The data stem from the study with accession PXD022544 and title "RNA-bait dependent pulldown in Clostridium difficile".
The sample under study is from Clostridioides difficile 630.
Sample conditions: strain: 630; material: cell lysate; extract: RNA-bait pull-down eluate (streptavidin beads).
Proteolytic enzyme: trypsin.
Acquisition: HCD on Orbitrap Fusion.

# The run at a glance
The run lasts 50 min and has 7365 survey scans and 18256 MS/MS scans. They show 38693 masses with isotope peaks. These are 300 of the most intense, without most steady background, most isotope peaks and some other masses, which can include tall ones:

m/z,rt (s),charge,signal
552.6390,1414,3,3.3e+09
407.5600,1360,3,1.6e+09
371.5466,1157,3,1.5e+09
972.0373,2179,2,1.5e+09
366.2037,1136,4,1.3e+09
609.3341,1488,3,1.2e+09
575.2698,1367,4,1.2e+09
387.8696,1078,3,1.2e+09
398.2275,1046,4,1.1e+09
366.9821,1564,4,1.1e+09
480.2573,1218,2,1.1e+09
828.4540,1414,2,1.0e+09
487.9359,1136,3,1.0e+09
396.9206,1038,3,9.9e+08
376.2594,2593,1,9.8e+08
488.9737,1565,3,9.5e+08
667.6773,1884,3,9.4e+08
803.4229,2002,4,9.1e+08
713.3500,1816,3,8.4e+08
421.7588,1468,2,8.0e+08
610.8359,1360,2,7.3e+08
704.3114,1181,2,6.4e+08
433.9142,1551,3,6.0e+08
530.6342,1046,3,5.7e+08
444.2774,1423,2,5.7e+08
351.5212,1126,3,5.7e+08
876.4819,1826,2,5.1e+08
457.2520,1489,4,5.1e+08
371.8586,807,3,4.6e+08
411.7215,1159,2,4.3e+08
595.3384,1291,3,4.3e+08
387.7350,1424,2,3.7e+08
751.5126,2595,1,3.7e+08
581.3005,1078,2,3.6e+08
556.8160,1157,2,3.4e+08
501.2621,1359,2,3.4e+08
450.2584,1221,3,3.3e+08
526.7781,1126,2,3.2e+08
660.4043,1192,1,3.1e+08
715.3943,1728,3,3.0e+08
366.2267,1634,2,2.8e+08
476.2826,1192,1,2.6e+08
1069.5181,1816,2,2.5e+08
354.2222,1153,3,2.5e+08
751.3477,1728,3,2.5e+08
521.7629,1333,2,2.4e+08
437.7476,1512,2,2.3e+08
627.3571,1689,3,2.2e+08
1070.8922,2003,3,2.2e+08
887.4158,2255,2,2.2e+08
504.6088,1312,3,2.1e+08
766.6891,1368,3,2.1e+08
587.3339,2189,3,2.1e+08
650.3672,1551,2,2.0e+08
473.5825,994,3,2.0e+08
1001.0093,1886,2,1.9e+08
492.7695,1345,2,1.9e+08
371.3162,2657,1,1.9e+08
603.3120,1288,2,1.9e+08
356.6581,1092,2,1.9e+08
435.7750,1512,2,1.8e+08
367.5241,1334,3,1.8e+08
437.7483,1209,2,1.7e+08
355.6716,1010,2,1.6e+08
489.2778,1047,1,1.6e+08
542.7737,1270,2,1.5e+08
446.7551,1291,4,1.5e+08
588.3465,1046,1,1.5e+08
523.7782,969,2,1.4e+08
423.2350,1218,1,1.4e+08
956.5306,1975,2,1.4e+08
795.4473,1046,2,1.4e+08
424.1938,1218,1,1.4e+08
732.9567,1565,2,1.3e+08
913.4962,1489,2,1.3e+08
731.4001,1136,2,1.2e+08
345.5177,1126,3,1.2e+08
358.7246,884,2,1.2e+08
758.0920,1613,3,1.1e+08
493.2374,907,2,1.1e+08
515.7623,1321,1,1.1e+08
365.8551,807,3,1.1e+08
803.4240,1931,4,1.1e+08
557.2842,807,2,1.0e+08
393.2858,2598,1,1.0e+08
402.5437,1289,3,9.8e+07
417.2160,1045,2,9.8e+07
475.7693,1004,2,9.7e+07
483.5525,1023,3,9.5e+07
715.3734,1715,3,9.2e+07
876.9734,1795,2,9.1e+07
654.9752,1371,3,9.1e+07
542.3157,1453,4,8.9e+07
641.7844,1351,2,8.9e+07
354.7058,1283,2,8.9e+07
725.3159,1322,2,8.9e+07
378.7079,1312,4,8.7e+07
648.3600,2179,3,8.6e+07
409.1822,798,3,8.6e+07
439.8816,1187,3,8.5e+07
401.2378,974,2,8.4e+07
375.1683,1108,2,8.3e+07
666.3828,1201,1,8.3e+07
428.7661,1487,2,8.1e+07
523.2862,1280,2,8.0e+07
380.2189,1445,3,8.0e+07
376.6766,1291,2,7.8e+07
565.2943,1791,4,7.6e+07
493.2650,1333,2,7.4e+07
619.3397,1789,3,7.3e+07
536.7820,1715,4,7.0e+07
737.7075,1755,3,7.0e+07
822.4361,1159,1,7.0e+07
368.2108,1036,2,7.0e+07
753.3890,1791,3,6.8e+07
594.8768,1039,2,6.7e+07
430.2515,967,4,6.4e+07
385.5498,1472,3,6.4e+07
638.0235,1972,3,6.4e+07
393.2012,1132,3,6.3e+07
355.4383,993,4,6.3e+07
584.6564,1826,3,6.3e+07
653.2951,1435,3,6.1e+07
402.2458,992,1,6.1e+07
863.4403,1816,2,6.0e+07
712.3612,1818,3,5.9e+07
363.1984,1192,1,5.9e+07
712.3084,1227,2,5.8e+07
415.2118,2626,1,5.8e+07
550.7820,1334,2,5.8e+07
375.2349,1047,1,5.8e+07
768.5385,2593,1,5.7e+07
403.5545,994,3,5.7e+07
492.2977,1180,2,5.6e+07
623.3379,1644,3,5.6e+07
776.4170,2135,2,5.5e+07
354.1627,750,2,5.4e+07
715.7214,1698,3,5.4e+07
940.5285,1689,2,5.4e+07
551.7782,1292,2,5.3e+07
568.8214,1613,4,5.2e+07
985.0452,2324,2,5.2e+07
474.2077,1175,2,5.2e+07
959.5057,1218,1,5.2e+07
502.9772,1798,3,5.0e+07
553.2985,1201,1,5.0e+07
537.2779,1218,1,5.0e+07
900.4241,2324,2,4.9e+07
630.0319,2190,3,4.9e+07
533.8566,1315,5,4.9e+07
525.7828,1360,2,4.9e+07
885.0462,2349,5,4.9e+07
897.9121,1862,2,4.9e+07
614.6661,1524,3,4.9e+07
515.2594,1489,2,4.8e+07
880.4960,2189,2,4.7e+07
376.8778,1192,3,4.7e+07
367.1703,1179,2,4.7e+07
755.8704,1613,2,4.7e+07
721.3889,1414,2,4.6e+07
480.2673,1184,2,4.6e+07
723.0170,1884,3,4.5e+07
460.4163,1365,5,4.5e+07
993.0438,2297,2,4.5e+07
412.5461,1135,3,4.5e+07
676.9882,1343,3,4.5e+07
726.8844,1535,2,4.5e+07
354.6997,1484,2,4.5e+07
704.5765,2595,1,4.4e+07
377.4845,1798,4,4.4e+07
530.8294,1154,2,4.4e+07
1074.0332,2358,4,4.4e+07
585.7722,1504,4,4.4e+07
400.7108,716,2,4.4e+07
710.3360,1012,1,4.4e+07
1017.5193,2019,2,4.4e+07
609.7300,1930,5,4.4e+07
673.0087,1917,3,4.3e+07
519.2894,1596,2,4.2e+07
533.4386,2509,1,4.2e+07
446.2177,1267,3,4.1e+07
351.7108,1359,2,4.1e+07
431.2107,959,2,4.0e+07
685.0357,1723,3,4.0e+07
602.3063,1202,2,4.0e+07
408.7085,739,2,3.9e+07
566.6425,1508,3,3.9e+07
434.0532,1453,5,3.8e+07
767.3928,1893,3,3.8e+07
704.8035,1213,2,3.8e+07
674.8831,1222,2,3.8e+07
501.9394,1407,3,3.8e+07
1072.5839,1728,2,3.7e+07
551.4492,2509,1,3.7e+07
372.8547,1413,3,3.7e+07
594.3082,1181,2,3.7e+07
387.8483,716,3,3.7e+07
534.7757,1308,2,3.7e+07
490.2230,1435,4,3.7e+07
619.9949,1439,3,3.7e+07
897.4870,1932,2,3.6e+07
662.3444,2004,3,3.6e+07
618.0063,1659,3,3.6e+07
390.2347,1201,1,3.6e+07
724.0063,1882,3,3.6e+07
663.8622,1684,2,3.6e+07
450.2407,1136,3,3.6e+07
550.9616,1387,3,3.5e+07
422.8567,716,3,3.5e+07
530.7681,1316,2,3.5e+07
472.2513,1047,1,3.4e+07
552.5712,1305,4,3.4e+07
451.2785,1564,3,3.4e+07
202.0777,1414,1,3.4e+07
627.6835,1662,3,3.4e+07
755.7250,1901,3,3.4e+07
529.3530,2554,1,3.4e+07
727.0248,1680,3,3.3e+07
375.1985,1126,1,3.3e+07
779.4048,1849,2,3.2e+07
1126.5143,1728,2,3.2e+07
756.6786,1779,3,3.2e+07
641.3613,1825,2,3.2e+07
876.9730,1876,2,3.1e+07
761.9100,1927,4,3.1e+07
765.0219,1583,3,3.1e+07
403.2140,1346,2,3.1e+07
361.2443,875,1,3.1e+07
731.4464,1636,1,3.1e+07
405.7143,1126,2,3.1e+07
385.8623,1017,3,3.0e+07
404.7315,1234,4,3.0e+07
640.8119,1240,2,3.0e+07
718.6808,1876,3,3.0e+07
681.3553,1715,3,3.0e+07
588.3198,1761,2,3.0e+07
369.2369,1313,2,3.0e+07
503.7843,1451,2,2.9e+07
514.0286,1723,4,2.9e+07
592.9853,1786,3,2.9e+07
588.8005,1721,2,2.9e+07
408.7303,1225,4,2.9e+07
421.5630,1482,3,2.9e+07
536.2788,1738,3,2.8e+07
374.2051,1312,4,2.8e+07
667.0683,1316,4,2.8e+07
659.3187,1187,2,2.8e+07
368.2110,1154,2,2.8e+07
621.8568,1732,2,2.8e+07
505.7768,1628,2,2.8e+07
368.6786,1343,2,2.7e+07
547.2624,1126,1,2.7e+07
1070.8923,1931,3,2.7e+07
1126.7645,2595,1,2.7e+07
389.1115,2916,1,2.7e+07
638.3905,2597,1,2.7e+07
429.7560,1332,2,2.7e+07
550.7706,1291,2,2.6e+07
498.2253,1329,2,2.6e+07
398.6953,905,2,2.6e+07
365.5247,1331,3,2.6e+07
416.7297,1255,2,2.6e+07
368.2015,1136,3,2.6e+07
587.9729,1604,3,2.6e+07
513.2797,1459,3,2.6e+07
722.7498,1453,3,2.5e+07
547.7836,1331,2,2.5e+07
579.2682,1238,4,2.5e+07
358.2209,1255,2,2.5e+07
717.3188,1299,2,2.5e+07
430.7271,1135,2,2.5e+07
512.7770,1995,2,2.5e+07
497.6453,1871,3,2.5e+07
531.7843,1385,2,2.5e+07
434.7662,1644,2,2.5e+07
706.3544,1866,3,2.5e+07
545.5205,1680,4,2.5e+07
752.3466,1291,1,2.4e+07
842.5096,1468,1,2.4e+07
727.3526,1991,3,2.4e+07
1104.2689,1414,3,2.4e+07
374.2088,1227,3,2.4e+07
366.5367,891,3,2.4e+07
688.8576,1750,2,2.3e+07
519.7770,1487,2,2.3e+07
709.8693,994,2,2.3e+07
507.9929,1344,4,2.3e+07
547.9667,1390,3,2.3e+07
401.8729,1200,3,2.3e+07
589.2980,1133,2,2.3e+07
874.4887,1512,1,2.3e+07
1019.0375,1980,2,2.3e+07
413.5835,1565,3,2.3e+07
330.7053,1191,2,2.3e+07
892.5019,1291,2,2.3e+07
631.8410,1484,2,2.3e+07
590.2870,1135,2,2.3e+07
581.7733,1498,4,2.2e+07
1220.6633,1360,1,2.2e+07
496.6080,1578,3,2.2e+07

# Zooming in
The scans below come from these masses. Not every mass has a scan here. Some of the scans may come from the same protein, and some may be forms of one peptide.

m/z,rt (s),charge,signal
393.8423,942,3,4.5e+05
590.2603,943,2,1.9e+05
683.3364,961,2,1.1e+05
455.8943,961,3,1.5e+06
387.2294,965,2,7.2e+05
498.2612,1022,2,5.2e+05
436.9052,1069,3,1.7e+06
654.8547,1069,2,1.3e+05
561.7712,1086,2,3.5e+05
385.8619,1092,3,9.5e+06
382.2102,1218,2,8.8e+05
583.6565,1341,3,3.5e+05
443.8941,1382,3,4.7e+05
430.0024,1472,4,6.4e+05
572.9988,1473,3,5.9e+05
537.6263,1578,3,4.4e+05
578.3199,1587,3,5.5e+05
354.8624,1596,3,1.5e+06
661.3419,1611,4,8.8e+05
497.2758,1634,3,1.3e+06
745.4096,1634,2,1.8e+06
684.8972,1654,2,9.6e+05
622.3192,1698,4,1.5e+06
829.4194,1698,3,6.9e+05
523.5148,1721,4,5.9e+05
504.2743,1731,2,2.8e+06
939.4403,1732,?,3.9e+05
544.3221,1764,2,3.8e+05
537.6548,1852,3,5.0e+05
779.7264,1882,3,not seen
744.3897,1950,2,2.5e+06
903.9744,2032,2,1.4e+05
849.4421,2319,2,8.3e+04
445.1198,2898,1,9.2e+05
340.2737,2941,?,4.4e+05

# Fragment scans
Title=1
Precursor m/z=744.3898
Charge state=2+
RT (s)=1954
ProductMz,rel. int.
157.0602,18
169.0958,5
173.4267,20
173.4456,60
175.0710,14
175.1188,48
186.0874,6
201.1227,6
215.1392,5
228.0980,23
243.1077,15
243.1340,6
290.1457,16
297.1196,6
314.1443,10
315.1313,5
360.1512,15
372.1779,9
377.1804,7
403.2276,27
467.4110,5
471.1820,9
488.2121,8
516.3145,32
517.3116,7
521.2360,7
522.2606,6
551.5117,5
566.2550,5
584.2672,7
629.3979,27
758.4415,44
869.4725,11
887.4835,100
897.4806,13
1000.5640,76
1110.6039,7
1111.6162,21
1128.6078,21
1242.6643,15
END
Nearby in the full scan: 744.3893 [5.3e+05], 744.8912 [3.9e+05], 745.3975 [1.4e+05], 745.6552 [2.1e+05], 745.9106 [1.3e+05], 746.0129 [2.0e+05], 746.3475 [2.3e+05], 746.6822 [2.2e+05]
Interpreted peaks:
175.1188  y1+
290.1457  y2+
403.2276  y3+
516.3145  y4+
629.3979  y5+
758.4415  y6+
887.4835  y7+
1000.5640  y8+
1242.6643  y10+
175.0710  b2+
360.1512  b4+
488.2121  b5+
869.4725  y7-H2O+
1110.6039  y9-H2O+
157.0602  b2-H2O+
228.0980  b3-H2O+
471.1820  b5-NH3+
584.2672  b6-NH3+
186.0874  internal AN
215.1392  internal LE-CO
243.1077  internal NQ
243.1340  internal LE
314.1443  internal ANQ
372.1779  internal LEE
Match: SSANQLEEIIIDR
Match confidence: near certain
Other possibilities: none

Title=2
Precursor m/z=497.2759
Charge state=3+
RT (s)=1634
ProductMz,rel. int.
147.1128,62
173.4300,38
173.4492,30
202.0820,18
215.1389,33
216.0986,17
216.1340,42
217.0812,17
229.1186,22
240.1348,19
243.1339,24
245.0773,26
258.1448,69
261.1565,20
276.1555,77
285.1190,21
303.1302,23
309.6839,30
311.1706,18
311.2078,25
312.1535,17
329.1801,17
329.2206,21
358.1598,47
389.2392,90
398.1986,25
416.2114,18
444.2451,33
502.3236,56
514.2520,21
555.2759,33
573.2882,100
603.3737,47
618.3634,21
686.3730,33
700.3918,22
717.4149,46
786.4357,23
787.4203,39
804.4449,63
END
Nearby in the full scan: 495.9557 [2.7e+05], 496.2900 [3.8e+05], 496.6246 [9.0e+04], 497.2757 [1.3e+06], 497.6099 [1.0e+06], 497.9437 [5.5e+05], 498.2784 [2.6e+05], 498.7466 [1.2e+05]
Interpreted peaks:
147.1128  y1+
276.1555  y2+
389.2392  y3+
502.3236  y4+
603.3737  y5+
717.4149  y6+
804.4449  y7+
216.1340  b2+
329.2206  b3+
444.2451  b4+
573.2882  b5+
686.3730  b6+
258.1448  y2-H2O+
700.3918  y6-NH3+
786.4357  y7-H2O+
787.4203  y7-NH3+
311.2078  b3-H2O+
555.2759  b5-H2O+
202.0820  internal SN
215.1389  internal TL
216.0986  internal NT
217.0812  internal DE-CO
229.1186  internal LD
243.1339  internal EL
245.0773  internal DE
285.1190  internal SNT-H2O
303.1302  internal SNT
311.1706  internal NTL-H2O
329.1801  internal NTL
358.1598  internal LDE
416.2114  internal LSNT
Match: SKLDELSNTLIEK
Match confidence: near certain
Other possibilities: none

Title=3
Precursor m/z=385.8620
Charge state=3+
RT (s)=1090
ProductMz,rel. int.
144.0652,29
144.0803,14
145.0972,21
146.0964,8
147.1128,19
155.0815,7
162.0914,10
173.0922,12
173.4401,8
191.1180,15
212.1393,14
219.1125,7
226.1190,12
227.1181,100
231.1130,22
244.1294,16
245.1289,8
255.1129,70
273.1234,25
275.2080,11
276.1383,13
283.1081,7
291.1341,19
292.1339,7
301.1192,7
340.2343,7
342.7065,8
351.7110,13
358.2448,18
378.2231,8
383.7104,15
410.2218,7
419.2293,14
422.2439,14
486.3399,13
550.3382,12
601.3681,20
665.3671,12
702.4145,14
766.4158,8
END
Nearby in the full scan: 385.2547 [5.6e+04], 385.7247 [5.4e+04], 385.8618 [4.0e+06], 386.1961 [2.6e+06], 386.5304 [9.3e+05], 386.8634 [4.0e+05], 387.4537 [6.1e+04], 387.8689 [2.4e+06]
Interpreted peaks: no assignments
Match: unidentified

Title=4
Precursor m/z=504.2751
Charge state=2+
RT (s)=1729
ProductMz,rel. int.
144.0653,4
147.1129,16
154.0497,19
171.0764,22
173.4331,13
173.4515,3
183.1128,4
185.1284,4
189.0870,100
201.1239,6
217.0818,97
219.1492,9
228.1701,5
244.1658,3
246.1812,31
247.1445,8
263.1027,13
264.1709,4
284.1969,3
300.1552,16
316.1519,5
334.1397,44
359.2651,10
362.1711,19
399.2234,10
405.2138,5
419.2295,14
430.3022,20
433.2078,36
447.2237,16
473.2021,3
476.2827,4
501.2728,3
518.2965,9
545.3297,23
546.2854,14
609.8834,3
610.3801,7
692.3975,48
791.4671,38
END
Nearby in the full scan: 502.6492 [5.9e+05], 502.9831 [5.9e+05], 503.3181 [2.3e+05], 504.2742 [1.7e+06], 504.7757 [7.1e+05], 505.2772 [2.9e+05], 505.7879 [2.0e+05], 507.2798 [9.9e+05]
Interpreted peaks:
147.1129  y1+
246.1812  y2+
359.2651  y3+
430.3022  y4+
545.3297  y5+
692.3975  y6+
791.4671  y7+
217.0818  b2+
316.1519  b3+
228.1701  y2-H2O+
189.0870  a2+
185.1284  internal AI
219.1492  internal VF-CO
247.1445  internal VF
263.1027  internal FD
284.1969  internal AIV
300.1552  internal DAI
334.1397  internal FDA
362.1711  internal VFD
399.2234  internal DAIV
433.2078  internal VFDA
447.2237  internal FDAI
Match: SEVFDAIVK
Match confidence: near certain
Other possibilities: none

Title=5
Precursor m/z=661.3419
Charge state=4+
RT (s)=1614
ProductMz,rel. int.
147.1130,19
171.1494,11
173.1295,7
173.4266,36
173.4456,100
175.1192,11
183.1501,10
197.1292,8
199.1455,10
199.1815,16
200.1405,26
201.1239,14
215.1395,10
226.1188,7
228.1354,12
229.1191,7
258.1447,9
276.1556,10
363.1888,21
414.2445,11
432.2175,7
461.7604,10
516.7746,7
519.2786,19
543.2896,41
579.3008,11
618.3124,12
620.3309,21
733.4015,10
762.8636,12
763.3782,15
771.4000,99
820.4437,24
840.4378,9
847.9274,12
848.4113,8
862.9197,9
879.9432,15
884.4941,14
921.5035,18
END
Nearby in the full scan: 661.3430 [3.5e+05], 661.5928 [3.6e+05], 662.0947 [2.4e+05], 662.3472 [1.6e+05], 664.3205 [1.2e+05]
Interpreted peaks:
147.1130  y1+
276.1556  y2+
363.1888  y3+
519.2786  y5+
620.3309  y6+
733.4015  y7+
820.4437  y8+
879.9432  y16++
414.2445  b4+
543.2896  b5+
771.4000  b7+
884.4941  b8+
847.9274  b15++
258.1447  y2-H2O+
173.1295  internal SI-CO
197.1292  internal LT-H2O
201.1239  internal SI
215.1395  internal LT
229.1191  internal ID
Match: RGSIEIDIPKDHGFEQSLTGVSEK
Match confidence: near certain
Other possibilities: none

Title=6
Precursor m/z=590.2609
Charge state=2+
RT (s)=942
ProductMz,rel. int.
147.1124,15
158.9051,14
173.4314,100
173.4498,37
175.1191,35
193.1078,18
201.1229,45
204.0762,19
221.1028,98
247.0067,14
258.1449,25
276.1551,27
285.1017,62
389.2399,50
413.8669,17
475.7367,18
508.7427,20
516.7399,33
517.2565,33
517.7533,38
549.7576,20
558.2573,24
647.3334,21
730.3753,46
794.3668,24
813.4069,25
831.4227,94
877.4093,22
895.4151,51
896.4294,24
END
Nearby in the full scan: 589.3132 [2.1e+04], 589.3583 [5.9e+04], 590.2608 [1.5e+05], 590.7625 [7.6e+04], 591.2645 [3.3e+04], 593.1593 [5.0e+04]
Interpreted peaks:
175.1191  y1+
647.3334  y5+
794.3668  y6+
895.4151  y7+
516.7399  y8++
285.1017  b2+
730.3753  y6-CH4SO+
831.4227  y7-CH4SO+
877.4093  y7-H2O+
221.1028  b2-CH4SO+
558.2573  precursor-CH4SO++
Match: M(ox)HTM(ox)TEIER
Match confidence: near certain
Other possibilities: none

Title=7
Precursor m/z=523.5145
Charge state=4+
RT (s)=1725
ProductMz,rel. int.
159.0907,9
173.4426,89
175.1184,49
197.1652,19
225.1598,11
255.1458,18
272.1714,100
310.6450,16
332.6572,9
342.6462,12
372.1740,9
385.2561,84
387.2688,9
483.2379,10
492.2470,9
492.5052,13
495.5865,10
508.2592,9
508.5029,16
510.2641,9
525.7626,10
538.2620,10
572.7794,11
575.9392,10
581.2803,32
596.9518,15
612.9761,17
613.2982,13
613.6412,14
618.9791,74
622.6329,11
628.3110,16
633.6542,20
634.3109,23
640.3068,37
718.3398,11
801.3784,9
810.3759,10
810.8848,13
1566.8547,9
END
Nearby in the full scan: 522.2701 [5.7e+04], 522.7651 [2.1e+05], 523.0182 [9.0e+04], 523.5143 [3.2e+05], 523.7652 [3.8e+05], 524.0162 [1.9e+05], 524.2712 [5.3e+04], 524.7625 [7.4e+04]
Interpreted peaks: no assignments
Match: none found

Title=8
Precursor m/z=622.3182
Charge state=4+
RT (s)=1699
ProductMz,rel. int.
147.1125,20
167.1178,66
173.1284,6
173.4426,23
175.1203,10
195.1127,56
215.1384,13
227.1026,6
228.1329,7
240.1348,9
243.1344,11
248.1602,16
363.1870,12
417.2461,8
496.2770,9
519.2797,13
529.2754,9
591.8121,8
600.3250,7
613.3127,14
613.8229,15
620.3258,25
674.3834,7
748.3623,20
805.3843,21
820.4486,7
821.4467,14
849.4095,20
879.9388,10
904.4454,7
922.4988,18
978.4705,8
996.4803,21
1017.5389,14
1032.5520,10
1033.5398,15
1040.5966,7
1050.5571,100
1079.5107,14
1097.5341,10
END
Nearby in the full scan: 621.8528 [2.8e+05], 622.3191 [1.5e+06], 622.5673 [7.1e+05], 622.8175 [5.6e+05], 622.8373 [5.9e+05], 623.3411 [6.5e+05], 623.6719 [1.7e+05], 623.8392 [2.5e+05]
Against scan 5, this peptide measures about 156.09 Da lighter. Recurring here: scan 5's y1+, y3+, y5+, y6+, y8+ and y16++.
Interpreted peaks:
147.1125  y1+
363.1870  y3+
519.2797  y5+
620.3258  y6+
820.4486  y8+
879.9388  y16++
240.1348  b3-H2O+
1050.5571  b10-H2O+
1097.5341  b21-NH3++
Match: GSIEIDIPKDHGFEQSLTGVSEK
Match confidence: very likely
Other possibilities: none

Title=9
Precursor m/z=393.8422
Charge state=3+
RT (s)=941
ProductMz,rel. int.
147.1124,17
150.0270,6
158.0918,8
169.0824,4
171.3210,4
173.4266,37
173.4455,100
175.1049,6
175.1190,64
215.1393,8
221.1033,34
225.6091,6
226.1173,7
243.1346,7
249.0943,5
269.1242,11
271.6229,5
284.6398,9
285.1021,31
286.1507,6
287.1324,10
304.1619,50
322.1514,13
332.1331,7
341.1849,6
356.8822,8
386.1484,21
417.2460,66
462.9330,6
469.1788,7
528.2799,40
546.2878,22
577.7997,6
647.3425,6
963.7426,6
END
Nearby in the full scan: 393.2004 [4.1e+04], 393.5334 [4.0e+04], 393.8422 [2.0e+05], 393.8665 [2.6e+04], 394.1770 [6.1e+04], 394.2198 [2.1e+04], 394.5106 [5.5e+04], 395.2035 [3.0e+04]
The same neutral mass as scan 6, at another charge and at about the same time. Shared peaks include that scan's b2+, y1+ and y5+.
Interpreted peaks:
175.1190  y1+
304.1619  y2+
417.2460  y3+
546.2878  y4+
647.3425  y5+
285.1021  b2+
386.1484  b3+
158.0918  y1-NH3+
286.1507  y2-H2O+
287.1324  y2-NH3+
528.2799  y4-H2O+
221.1033  b2-CH4SO+
322.1514  b3-CH4SO+
215.1393  internal EI-CO
243.1346  internal EI
Match: M(ox)HTM(ox)TEIER
Match confidence: near certain
Other possibilities: none

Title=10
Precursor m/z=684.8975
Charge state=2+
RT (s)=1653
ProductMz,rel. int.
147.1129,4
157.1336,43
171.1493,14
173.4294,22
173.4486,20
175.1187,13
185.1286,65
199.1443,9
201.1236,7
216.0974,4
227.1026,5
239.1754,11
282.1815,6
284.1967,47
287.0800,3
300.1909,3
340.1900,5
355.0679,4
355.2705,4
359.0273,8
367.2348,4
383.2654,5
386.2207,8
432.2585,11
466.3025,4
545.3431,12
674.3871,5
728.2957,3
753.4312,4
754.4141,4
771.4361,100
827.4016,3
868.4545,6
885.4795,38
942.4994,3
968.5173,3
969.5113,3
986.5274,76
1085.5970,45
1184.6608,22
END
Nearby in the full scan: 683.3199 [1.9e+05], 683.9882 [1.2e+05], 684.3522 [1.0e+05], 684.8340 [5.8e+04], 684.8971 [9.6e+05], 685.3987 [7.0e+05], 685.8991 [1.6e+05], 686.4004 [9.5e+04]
Interpreted peaks:
175.1187  y1+
432.2585  y4+
545.3431  y5+
674.3871  y6+
771.4361  y7+
386.2207  y7++
885.4795  y8+
986.5274  y9+
1085.5970  y10+
1184.6608  y11+
185.1286  b2+
284.1967  b3+
383.2654  b4+
753.4312  y7-H2O+
754.4141  y7-NH3+
868.4545  y8-NH3+
968.5173  y9-H2O+
466.3025  b5-H2O+
157.1336  a2+
355.2705  a4+
171.1493  internal VV-CO
199.1443  internal VV
201.1236  internal VT
216.0974  internal TN
227.1026  internal PE
282.1815  internal VVT-H2O
300.1909  internal VVT
Match: AIVVTNPEISAVR
Match confidence: near certain
Other possibilities: none

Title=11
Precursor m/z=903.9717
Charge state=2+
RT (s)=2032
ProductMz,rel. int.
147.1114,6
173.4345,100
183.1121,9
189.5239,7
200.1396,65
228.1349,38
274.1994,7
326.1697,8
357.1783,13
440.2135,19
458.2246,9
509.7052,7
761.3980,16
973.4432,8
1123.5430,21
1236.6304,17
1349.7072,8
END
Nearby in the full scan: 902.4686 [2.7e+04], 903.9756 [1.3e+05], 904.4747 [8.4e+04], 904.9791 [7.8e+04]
Interpreted peaks:
147.1114  y1+
1236.6304  y9+
1349.7072  y10+
200.1396  b2+
458.2246  b4+
183.1121  b2-NH3+
440.2135  b4-H2O+
Match: AKEEIEWLLNRDYK
Match confidence: toss-up
Other possibilities: AKEEIEWLINRDYK (toss-up)
Mass alone cannot separate the I and L versions.

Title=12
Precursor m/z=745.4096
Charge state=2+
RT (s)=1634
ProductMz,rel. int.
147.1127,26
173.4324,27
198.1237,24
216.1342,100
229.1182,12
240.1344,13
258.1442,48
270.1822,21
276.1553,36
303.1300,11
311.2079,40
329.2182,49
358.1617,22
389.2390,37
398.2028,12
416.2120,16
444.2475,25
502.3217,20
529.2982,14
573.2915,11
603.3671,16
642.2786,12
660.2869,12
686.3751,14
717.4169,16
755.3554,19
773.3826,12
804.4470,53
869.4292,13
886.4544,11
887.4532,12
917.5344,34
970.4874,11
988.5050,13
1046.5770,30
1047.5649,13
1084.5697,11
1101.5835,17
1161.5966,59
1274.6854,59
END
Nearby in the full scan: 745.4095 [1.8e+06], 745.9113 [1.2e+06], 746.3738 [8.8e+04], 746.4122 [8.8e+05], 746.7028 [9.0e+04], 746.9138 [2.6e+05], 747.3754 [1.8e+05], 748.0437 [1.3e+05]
Same neutral mass as scan 2, in a different charge state and at about the same time. Shared peaks include that scan's b6+, y1+, y2+, y3+, y4+, y5+, y6+ and y7+.
Interpreted peaks:
147.1127  y1+
276.1553  y2+
389.2390  y3+
502.3217  y4+
603.3671  y5+
717.4169  y6+
804.4470  y7+
917.5344  y8+
1046.5770  y9+
1161.5966  y10+
1274.6854  y11+
216.1342  b2+
329.2182  b3+
444.2475  b4+
573.2915  b5+
686.3751  b6+
887.4532  b8+
988.5050  b9+
1101.5835  b10+
258.1442  y2-H2O+
198.1237  b2-H2O+
311.2079  b3-H2O+
869.4292  b8-H2O+
970.4874  b9-H2O+
1084.5697  b10-NH3+
229.1182  internal LD
303.1300  internal SNT
358.1617  internal LDE
416.2120  internal LSNT
Match: SKLDELSNTLIEK
Match confidence: near certain
Other possibilities: none

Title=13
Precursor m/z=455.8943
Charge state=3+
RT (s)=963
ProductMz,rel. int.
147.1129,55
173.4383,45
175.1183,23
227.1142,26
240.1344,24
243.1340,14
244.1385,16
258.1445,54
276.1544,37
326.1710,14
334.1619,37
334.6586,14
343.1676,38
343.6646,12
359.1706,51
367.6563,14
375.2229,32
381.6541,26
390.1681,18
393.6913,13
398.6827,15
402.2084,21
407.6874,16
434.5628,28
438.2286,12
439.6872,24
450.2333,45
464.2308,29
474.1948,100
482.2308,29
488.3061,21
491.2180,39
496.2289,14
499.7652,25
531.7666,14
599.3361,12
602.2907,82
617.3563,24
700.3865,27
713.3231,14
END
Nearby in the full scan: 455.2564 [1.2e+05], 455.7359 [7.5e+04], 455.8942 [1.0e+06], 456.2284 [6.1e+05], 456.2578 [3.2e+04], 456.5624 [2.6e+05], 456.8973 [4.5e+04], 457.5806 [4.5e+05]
Interpreted peaks:
147.1129  y1+
276.1544  y2+
375.2229  y3+
488.3061  y4+
617.3563  y5+
244.1385  b2+
359.1706  b3+
474.1948  b4+
602.2907  b5+
439.6872  b7++
496.2289  b8++
258.1445  y2-H2O+
599.3361  y5-H2O+
700.3865  y6-CH4SO+
438.2286  y7-NH3++
227.1142  b2-NH3+
434.5628  precursor-CH4SO+++
243.1340  internal EL
390.1681  internal M(ox)EL
Match: SRDDKM(ox)ELVEK
Match confidence: near certain
Other possibilities: none

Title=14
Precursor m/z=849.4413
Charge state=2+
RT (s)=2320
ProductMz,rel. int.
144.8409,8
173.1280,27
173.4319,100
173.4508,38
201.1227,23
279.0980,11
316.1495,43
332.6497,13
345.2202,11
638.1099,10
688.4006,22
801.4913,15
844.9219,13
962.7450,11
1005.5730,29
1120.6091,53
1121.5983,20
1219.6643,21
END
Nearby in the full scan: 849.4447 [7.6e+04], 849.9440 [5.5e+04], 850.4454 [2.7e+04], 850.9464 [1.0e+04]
Interpreted peaks:
345.2202  y3+
688.4006  y6+
801.4913  y7+
1005.5730  y9+
1120.6091  y10+
1219.6643  y11+
201.1227  b2+
316.1495  b3+
173.1280  a2+
279.0980  internal DY
Match: SIDYVDGFLTLEGLR
Match confidence: near certain
Other possibilities: none

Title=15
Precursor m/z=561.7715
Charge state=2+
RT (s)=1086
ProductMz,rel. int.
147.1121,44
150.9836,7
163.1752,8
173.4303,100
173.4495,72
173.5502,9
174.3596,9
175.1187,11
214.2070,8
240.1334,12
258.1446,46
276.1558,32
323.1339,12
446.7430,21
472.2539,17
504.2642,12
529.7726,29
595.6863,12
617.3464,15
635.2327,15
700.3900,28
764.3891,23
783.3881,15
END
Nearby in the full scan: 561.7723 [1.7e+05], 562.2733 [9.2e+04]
Against scan 13, the neutral mass is about 243.13 Da lighter. Shared peaks include that scan's y1+, y2+ and y5+.
Interpreted peaks:
147.1121  y1+
276.1558  y2+
617.3464  y5+
764.3891  y6+
446.7430  y7++
504.2642  y8++
635.2327  b5+
258.1446  y2-H2O+
700.3900  y6-CH4SO+
472.2539  y8-CH4SO++
783.3881  b7-CH4SO+
529.7726  precursor-CH4SO++
Match: DDKM(ox)ELVEK
Match confidence: near certain
Other possibilities: none

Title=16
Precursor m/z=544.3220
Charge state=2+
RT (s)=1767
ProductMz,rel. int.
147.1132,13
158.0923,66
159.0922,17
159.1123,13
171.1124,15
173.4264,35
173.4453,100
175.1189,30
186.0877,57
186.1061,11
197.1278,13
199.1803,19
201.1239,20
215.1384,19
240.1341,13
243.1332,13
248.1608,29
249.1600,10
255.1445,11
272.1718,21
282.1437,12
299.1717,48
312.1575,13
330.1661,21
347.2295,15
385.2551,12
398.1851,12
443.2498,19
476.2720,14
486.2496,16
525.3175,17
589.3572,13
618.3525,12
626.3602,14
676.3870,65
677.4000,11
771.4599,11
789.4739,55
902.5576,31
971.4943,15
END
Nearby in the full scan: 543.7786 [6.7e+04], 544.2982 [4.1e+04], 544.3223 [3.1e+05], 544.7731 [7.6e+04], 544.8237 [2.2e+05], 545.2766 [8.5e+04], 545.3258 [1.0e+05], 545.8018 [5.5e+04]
Interpreted peaks:
147.1132  y1+
248.1608  y2+
347.2295  y3+
476.2720  y4+
589.3572  y5+
676.3870  y6+
789.4739  y7+
902.5576  y8+
186.0877  b2+
299.1717  b3+
771.4599  y7-H2O+
282.1437  b3-NH3+
158.0923  a2+
201.1239  internal LS
215.1384  internal IE-CO
243.1332  internal IE
312.1575  internal SIE-H2O
330.1661  internal SIE
443.2498  internal LSIE
Match: NALLSIEVTK
Match confidence: near certain
Other possibilities: none

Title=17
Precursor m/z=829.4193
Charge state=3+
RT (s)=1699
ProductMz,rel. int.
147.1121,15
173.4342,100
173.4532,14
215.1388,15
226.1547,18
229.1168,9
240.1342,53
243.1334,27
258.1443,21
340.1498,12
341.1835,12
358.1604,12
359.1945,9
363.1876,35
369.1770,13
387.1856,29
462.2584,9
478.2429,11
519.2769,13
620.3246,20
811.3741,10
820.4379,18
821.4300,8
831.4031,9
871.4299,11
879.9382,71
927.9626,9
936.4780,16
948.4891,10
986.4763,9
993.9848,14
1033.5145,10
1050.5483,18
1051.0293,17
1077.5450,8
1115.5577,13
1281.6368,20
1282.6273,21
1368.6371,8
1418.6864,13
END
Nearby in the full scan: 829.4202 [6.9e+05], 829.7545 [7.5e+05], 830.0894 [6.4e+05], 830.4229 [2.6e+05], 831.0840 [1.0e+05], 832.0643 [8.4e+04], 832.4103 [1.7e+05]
Same neutral mass as scan 8, in a different charge state and at about the same time. Shared peaks include that scan's y1+, y3+, y5+, y6+, y8+ and y16++.
Interpreted peaks:
147.1121  y1+
363.1876  y3+
462.2584  y4+
519.2769  y5+
620.3246  y6+
820.4379  y8+
948.4891  y9+
1077.5450  y10+
1281.6368  y12+
1418.6864  y13+
831.4031  y15++
879.9382  y16++
936.4780  y17++
993.9848  y18++
1050.5483  y19++
258.1443  b3+
387.1856  b4+
871.4299  y16-NH3++
927.9626  y17-NH3++
240.1342  b3-H2O+
369.1770  b4-H2O+
359.1945  a4+
215.1388  internal LT
226.1547  internal PK
229.1168  internal ID
243.1334  internal IE
340.1498  internal EID-H2O
341.1835  internal PKD
358.1604  internal EID
478.2429  internal PKDH
Match: GSIEIDIPKDHGFEQSLTGVSEK
Match confidence: near certain
Other possibilities: none

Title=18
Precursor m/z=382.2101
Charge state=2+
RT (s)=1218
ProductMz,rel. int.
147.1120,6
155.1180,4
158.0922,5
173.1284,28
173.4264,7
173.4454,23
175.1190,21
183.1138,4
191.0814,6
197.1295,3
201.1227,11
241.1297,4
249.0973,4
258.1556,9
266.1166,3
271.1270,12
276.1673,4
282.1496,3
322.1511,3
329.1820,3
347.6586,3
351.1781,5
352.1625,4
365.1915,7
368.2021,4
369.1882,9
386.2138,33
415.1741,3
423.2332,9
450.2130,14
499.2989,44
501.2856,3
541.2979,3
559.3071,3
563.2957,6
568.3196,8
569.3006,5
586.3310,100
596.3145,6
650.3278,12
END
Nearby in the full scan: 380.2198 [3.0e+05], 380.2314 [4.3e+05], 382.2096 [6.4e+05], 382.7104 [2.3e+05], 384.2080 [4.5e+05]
Interpreted peaks: no assignments
Match: no confident match

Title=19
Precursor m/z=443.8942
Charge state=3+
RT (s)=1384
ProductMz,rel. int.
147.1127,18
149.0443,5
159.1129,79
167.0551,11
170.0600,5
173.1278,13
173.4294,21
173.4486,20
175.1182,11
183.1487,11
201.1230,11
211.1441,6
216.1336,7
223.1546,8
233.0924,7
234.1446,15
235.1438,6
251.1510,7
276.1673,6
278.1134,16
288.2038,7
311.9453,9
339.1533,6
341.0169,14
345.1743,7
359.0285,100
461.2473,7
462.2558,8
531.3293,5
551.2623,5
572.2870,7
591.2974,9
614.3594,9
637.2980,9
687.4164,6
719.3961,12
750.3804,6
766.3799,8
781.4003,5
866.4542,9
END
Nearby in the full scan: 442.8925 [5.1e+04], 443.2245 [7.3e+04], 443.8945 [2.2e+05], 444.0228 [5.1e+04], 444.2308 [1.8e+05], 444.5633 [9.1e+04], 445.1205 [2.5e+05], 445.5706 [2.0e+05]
Interpreted peaks:
147.1127  y1+
234.1446  y2+
462.2558  y4+
591.2974  y5+
719.3961  y6+
866.4542  y7+
572.2870  y9++
216.1336  y2-H2O+
345.1743  y3-H2O+
159.1129  a2+
Match: SVYNFKEVESK
Match confidence: near certain
Other possibilities: none

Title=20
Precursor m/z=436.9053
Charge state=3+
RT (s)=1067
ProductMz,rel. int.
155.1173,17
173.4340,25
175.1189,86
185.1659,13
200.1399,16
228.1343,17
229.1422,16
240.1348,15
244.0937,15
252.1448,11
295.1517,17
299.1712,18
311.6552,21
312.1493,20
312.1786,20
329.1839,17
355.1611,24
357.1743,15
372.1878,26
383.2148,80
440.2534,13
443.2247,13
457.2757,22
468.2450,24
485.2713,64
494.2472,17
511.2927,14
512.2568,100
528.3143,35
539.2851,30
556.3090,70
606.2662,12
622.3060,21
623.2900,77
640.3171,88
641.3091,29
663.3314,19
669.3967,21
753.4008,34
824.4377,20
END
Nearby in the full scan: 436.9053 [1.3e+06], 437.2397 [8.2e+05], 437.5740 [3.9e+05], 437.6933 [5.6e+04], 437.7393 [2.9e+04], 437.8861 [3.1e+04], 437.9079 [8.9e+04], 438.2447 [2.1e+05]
Interpreted peaks:
175.1189  y1+
312.1786  y2+
383.2148  y3+
512.2568  y4+
640.3171  y5+
753.4008  y6+
824.4377  y7+
372.1878  b3+
485.2713  b4+
556.3090  b5+
669.3967  b6+
295.1517  y2-NH3+
494.2472  y4-H2O+
622.3060  y5-H2O+
623.2900  y5-NH3+
311.6552  y5-H2O++
312.1493  y5-NH3++
240.1348  b2-H2O+
355.1611  b3-NH3+
468.2450  b4-NH3+
539.2851  b5-NH3+
457.2757  a4+
528.3143  a5+
200.1399  internal NI-CO
228.1343  internal NI
244.0937  internal EN
299.1712  internal NIA
357.1743  internal ENI
Match: KENIAIQEAHR
Match confidence: near certain
Other possibilities: none

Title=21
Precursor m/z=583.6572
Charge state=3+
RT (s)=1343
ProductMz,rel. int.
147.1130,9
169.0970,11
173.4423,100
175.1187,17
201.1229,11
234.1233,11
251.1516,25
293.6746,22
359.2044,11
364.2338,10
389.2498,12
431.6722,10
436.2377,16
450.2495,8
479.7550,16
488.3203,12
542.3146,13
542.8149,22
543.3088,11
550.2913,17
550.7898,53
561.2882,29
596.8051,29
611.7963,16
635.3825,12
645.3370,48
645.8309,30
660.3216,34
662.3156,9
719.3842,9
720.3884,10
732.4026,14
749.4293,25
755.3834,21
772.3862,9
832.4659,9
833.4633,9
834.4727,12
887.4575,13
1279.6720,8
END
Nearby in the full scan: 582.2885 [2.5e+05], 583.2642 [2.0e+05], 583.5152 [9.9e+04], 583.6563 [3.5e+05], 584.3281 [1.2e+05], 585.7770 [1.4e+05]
Interpreted peaks:
147.1130  y1+
389.2498  y3+
488.3203  y4+
635.3825  y5+
749.4293  y6+
1279.6720  y11+
887.4575  b8+
732.4026  y6-NH3+
755.3834  b7-H2O+
Match: LKEVESSNLNFVNKK
Match confidence: near certain
Other possibilities: none

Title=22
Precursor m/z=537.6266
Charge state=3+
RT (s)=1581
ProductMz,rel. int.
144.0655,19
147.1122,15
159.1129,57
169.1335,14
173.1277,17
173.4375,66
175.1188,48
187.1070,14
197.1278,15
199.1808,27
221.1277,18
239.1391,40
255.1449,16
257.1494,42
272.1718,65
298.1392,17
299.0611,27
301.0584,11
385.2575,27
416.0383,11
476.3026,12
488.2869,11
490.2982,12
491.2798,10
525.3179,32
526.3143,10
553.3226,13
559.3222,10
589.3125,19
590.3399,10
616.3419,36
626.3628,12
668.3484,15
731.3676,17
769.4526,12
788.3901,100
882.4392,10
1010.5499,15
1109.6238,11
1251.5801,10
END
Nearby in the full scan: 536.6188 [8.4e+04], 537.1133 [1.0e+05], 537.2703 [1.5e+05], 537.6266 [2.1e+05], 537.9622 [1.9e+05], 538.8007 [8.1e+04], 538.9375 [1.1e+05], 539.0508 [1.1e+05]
Interpreted peaks:
147.1122  y1+
1010.5499  y9+
1109.6238  y10+
187.1070  b2+
159.1129  a2+
Match: SVDTVVFDKTGTLTK
Match confidence: very likely
Other possibilities: none

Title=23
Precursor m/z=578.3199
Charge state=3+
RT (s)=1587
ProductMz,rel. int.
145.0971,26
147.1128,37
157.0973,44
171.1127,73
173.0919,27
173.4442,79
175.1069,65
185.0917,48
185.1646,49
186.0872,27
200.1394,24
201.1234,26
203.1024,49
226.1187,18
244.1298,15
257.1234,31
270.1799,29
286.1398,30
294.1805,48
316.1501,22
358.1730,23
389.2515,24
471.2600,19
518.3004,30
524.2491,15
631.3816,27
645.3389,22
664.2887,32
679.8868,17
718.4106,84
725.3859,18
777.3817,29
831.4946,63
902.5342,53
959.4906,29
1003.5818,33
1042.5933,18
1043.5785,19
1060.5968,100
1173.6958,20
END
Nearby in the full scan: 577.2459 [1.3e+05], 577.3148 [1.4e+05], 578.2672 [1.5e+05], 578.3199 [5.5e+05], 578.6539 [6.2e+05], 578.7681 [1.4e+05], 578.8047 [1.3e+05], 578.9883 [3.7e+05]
Interpreted peaks:
147.1128  y1+
389.2515  y3+
518.3004  y4+
631.3816  y5+
718.4106  y6+
831.4946  y7+
902.5342  y8+
1003.5818  y9+
1060.5968  y10+
1173.6958  y11+
679.8868  y13++
203.1024  b2+
1042.5933  y10-H2O+
1043.5785  y10-NH3+
185.0917  b2-H2O+
286.1398  b3-H2O+
175.1069  a2+
145.0971  internal TA-CO
171.1127  internal LG
173.0919  internal TA
186.0872  internal AN
201.1234  internal LS
226.1187  internal TAA-H2O
244.1298  internal TAA
257.1234  internal AAN
358.1730  internal TAAN
Match: TTTAANLGTALSLENKK
Match confidence: near certain
Other possibilities: none

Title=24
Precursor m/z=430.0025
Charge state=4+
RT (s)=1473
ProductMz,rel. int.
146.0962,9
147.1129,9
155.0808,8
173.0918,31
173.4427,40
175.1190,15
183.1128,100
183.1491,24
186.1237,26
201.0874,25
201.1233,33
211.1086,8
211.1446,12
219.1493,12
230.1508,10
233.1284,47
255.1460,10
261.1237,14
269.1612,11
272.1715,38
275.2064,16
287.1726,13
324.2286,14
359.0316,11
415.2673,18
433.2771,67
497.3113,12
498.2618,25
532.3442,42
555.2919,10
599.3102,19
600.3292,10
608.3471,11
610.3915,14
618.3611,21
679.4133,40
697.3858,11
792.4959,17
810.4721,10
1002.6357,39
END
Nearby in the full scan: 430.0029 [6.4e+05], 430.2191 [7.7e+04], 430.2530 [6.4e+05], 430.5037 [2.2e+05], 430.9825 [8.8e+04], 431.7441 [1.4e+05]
Interpreted peaks:
147.1129  y1+
275.2064  y2+
433.2771  y4+
532.3442  y5+
679.4133  y6+
792.4959  y7+
1002.6357  y9+
415.2673  y4-H2O+
211.1086  b2-H2O+
201.1233  a2+
269.1612  internal TGK-H2O
287.1726  internal TGK
324.2286  internal PIL
Match: EVAETGKPILFVGTKK
Match confidence: very likely
Other possibilities: none

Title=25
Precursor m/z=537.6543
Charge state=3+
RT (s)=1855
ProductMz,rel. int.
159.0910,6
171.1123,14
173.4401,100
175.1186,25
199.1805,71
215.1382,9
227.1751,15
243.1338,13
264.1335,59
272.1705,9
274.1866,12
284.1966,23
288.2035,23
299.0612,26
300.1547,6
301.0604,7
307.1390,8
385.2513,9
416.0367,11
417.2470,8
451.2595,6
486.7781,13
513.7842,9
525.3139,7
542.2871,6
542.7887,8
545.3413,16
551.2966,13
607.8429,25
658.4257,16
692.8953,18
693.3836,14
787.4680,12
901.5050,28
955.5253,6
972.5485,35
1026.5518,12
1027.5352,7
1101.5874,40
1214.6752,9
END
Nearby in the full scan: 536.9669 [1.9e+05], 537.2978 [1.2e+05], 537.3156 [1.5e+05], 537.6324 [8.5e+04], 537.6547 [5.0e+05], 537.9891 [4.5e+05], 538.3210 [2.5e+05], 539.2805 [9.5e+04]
Interpreted peaks:
175.1186  y1+
288.2035  y2+
417.2470  y3+
545.3413  y4+
658.4257  y5+
787.4680  y6+
901.5050  y7+
451.2595  y7++
972.5485  y8+
486.7781  y8++
1101.5874  y9+
551.2966  y9++
1214.6752  y10+
607.8429  y10++
692.8953  y12++
227.1751  b2+
284.1966  b3+
955.5253  y8-NH3+
542.7887  y9-NH3++
199.1805  a2+
171.1123  internal IG
215.1382  internal LE-CO
243.1338  internal LE
Match: IIGLLEANEIKEIR
Match confidence: near certain
Other possibilities: none

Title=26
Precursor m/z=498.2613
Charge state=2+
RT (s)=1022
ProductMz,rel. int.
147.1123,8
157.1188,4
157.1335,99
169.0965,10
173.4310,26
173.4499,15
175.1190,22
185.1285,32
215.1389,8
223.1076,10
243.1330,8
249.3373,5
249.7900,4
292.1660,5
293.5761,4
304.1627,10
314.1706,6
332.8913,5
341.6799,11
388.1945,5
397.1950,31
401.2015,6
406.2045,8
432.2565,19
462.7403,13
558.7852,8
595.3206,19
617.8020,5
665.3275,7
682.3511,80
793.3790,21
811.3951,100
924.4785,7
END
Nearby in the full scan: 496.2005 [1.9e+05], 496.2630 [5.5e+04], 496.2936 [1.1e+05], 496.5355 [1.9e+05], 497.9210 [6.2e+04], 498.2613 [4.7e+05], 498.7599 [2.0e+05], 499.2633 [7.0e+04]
Interpreted peaks:
175.1190  y1+
304.1627  y2+
432.2565  y3+
595.3206  y4+
682.3511  y5+
341.6799  y5++
811.3951  y6+
406.2045  y6++
924.4785  y7+
462.7403  y7++
185.1285  b2+
314.1706  b3+
401.2015  b4+
665.3275  y5-NH3+
793.3790  y6-H2O+
397.1950  y6-H2O++
157.1335  a2+
215.1389  internal LE-CO
243.1330  internal LE
292.1660  internal YK
Match: ALESYKER
Match confidence: near certain
Other possibilities: none

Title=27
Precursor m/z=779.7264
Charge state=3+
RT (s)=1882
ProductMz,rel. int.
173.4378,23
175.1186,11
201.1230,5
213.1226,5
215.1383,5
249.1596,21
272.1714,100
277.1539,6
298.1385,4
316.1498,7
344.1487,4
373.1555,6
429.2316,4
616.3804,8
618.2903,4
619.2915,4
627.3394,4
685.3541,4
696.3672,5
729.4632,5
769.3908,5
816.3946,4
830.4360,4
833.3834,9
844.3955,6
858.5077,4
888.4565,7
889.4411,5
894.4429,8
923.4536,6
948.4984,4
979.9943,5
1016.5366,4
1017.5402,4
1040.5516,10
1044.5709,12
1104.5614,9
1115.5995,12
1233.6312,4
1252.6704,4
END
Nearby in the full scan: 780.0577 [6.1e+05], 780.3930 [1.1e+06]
Interpreted peaks:
175.1186  y1+
272.1714  y2+
1104.5614  y10+
277.1539  b2+
894.4429  b8+
1233.6312  b11+
1040.5516  y10-CH4SO+
844.3955  y15-H2O++
685.3541  b13-H2O++
249.1596  a2+
373.1555  internal PGAM(ox)
619.2915  internal PGAM(ox)FV
Match: YLGGIKDM(ox)PELPGAM(ox)FVVDPR
Match confidence: very likely
Other possibilities: none

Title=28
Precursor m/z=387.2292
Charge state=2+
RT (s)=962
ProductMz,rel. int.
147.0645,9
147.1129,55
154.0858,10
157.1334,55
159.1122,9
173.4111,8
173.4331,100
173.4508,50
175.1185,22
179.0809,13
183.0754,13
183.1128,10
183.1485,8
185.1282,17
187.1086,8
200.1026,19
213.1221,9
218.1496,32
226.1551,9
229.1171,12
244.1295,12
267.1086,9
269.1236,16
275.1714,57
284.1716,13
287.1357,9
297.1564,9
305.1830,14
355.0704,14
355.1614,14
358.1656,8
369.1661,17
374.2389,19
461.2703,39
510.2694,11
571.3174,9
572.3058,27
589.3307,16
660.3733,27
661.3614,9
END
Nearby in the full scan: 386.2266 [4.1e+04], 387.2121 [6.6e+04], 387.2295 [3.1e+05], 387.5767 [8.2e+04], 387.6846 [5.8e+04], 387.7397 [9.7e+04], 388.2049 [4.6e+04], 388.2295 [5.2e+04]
Interpreted peaks:
147.1129  y1+
218.1496  y2+
275.1714  y3+
374.2389  y4+
461.2703  y5+
589.3307  y6+
660.3733  y7+
185.1282  b2+
571.3174  y6-H2O+
572.3058  y6-NH3+
157.1334  a2+
159.1122  internal SV-CO
187.1086  internal SV
200.1026  internal AQ
244.1295  internal SVG
269.1236  internal AQS-H2O
287.1357  internal AQS
Match: LAQSVGAK
Match confidence: near certain
Other possibilities: none

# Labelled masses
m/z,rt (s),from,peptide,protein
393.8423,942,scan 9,M(ox)HTM(ox)TEIER,leuS
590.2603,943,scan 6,M(ox)HTM(ox)TEIER,leuS
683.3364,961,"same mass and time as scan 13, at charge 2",SRDDKM(ox)ELVEK,cooS
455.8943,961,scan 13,SRDDKM(ox)ELVEK,cooS
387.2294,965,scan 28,LAQSVGAK,cooS
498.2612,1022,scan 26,ALESYKER,cooS
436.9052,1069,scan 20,KENIAIQEAHR,rpsB
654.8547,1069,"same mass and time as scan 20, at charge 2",KENIAIQEAHR,rpsB
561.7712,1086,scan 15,DDKM(ox)ELVEK,cooS
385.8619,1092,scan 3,unknown,-
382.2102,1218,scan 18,unknown,-
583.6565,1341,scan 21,LKEVESSNLNFVNKK,K/Mg/Cd/Cu/Zn/Na/Ca/Na/H-transporting P-type ATPase (Q18D50)
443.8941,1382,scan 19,SVYNFKEVESK,leuS
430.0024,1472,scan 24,EVAETGKPILFVGTKK,rpsB
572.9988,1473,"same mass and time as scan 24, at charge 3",EVAETGKPILFVGTKK,rpsB
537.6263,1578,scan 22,SVDTVVFDKTGTLTK,K/Mg/Cd/Cu/Zn/Na/Ca/Na/H-transporting P-type ATPase (Q18D50)
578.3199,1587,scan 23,TTTAANLGTALSLENKK,minD
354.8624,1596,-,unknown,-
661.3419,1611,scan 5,RGSIEIDIPKDHGFEQSLTGVSEK,cooS
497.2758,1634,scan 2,SKLDELSNTLIEK,cooS
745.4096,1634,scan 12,SKLDELSNTLIEK,cooS
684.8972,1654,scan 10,AIVVTNPEISAVR,minD
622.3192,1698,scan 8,GSIEIDIPKDHGFEQSLTGVSEK,cooS
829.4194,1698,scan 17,GSIEIDIPKDHGFEQSLTGVSEK,cooS
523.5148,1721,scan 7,unknown,-
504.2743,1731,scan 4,SEVFDAIVK,cooS
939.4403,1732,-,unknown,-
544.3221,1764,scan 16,NALLSIEVTK,K/Mg/Cd/Cu/Zn/Na/Ca/Na/H-transporting P-type ATPase (Q18D50)
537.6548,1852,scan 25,IIGLLEANEIKEIR,minD
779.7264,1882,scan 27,YLGGIKDM(ox)PELPGAM(ox)FVVDPR,rpsB
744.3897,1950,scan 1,SSANQLEEIIIDR,cooS
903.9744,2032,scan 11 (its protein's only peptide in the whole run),AKEEIEWLLNRDYK (I or L uncertain),DUF434 domain-containing protein (A0AAN5VJN6) (rests on one peptide)
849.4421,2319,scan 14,SIDYVDGFLTLEGLR,coaX
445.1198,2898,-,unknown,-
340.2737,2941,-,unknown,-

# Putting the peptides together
- Scans 1, 2, 4, 5, 8, 12, 13, 15, 17, 26 and 28: 9 peptides of Carbon monoxide dehydrogenase (cooS, Q18CR1). These scans cover residues 149-159, 181-189, 275-282, 371-415 and 608-620 of its 633 residues.
- Scans 6, 9 and 19: 2 peptides of Leucine--tRNA ligase (leuS, Q182K8). These scans cover residues 2-12 and 288-296 of its 806 residues.
- Scans 10, 23 and 25: 3 peptides of Septum site-determining protein MinD (minD, Q18B12). These scans cover residues 17-33, 138-150 and 155-168 of its 265 residues.
- Scans 16, 21 and 22: 3 peptides of K/Mg/Cd/Cu/Zn/Na/Ca/Na/H-transporting P-type ATPase (CD630_03130, Q18D50). These scans cover residues 116-130, 372-381 and 492-506 of its 795 residues.
- Scans 20, 24 and 27: 3 peptides of Small ribosomal subunit protein uS2 (rpsB, Q185S8). These scans cover residues 59-74 and 147-178 of its 237 residues.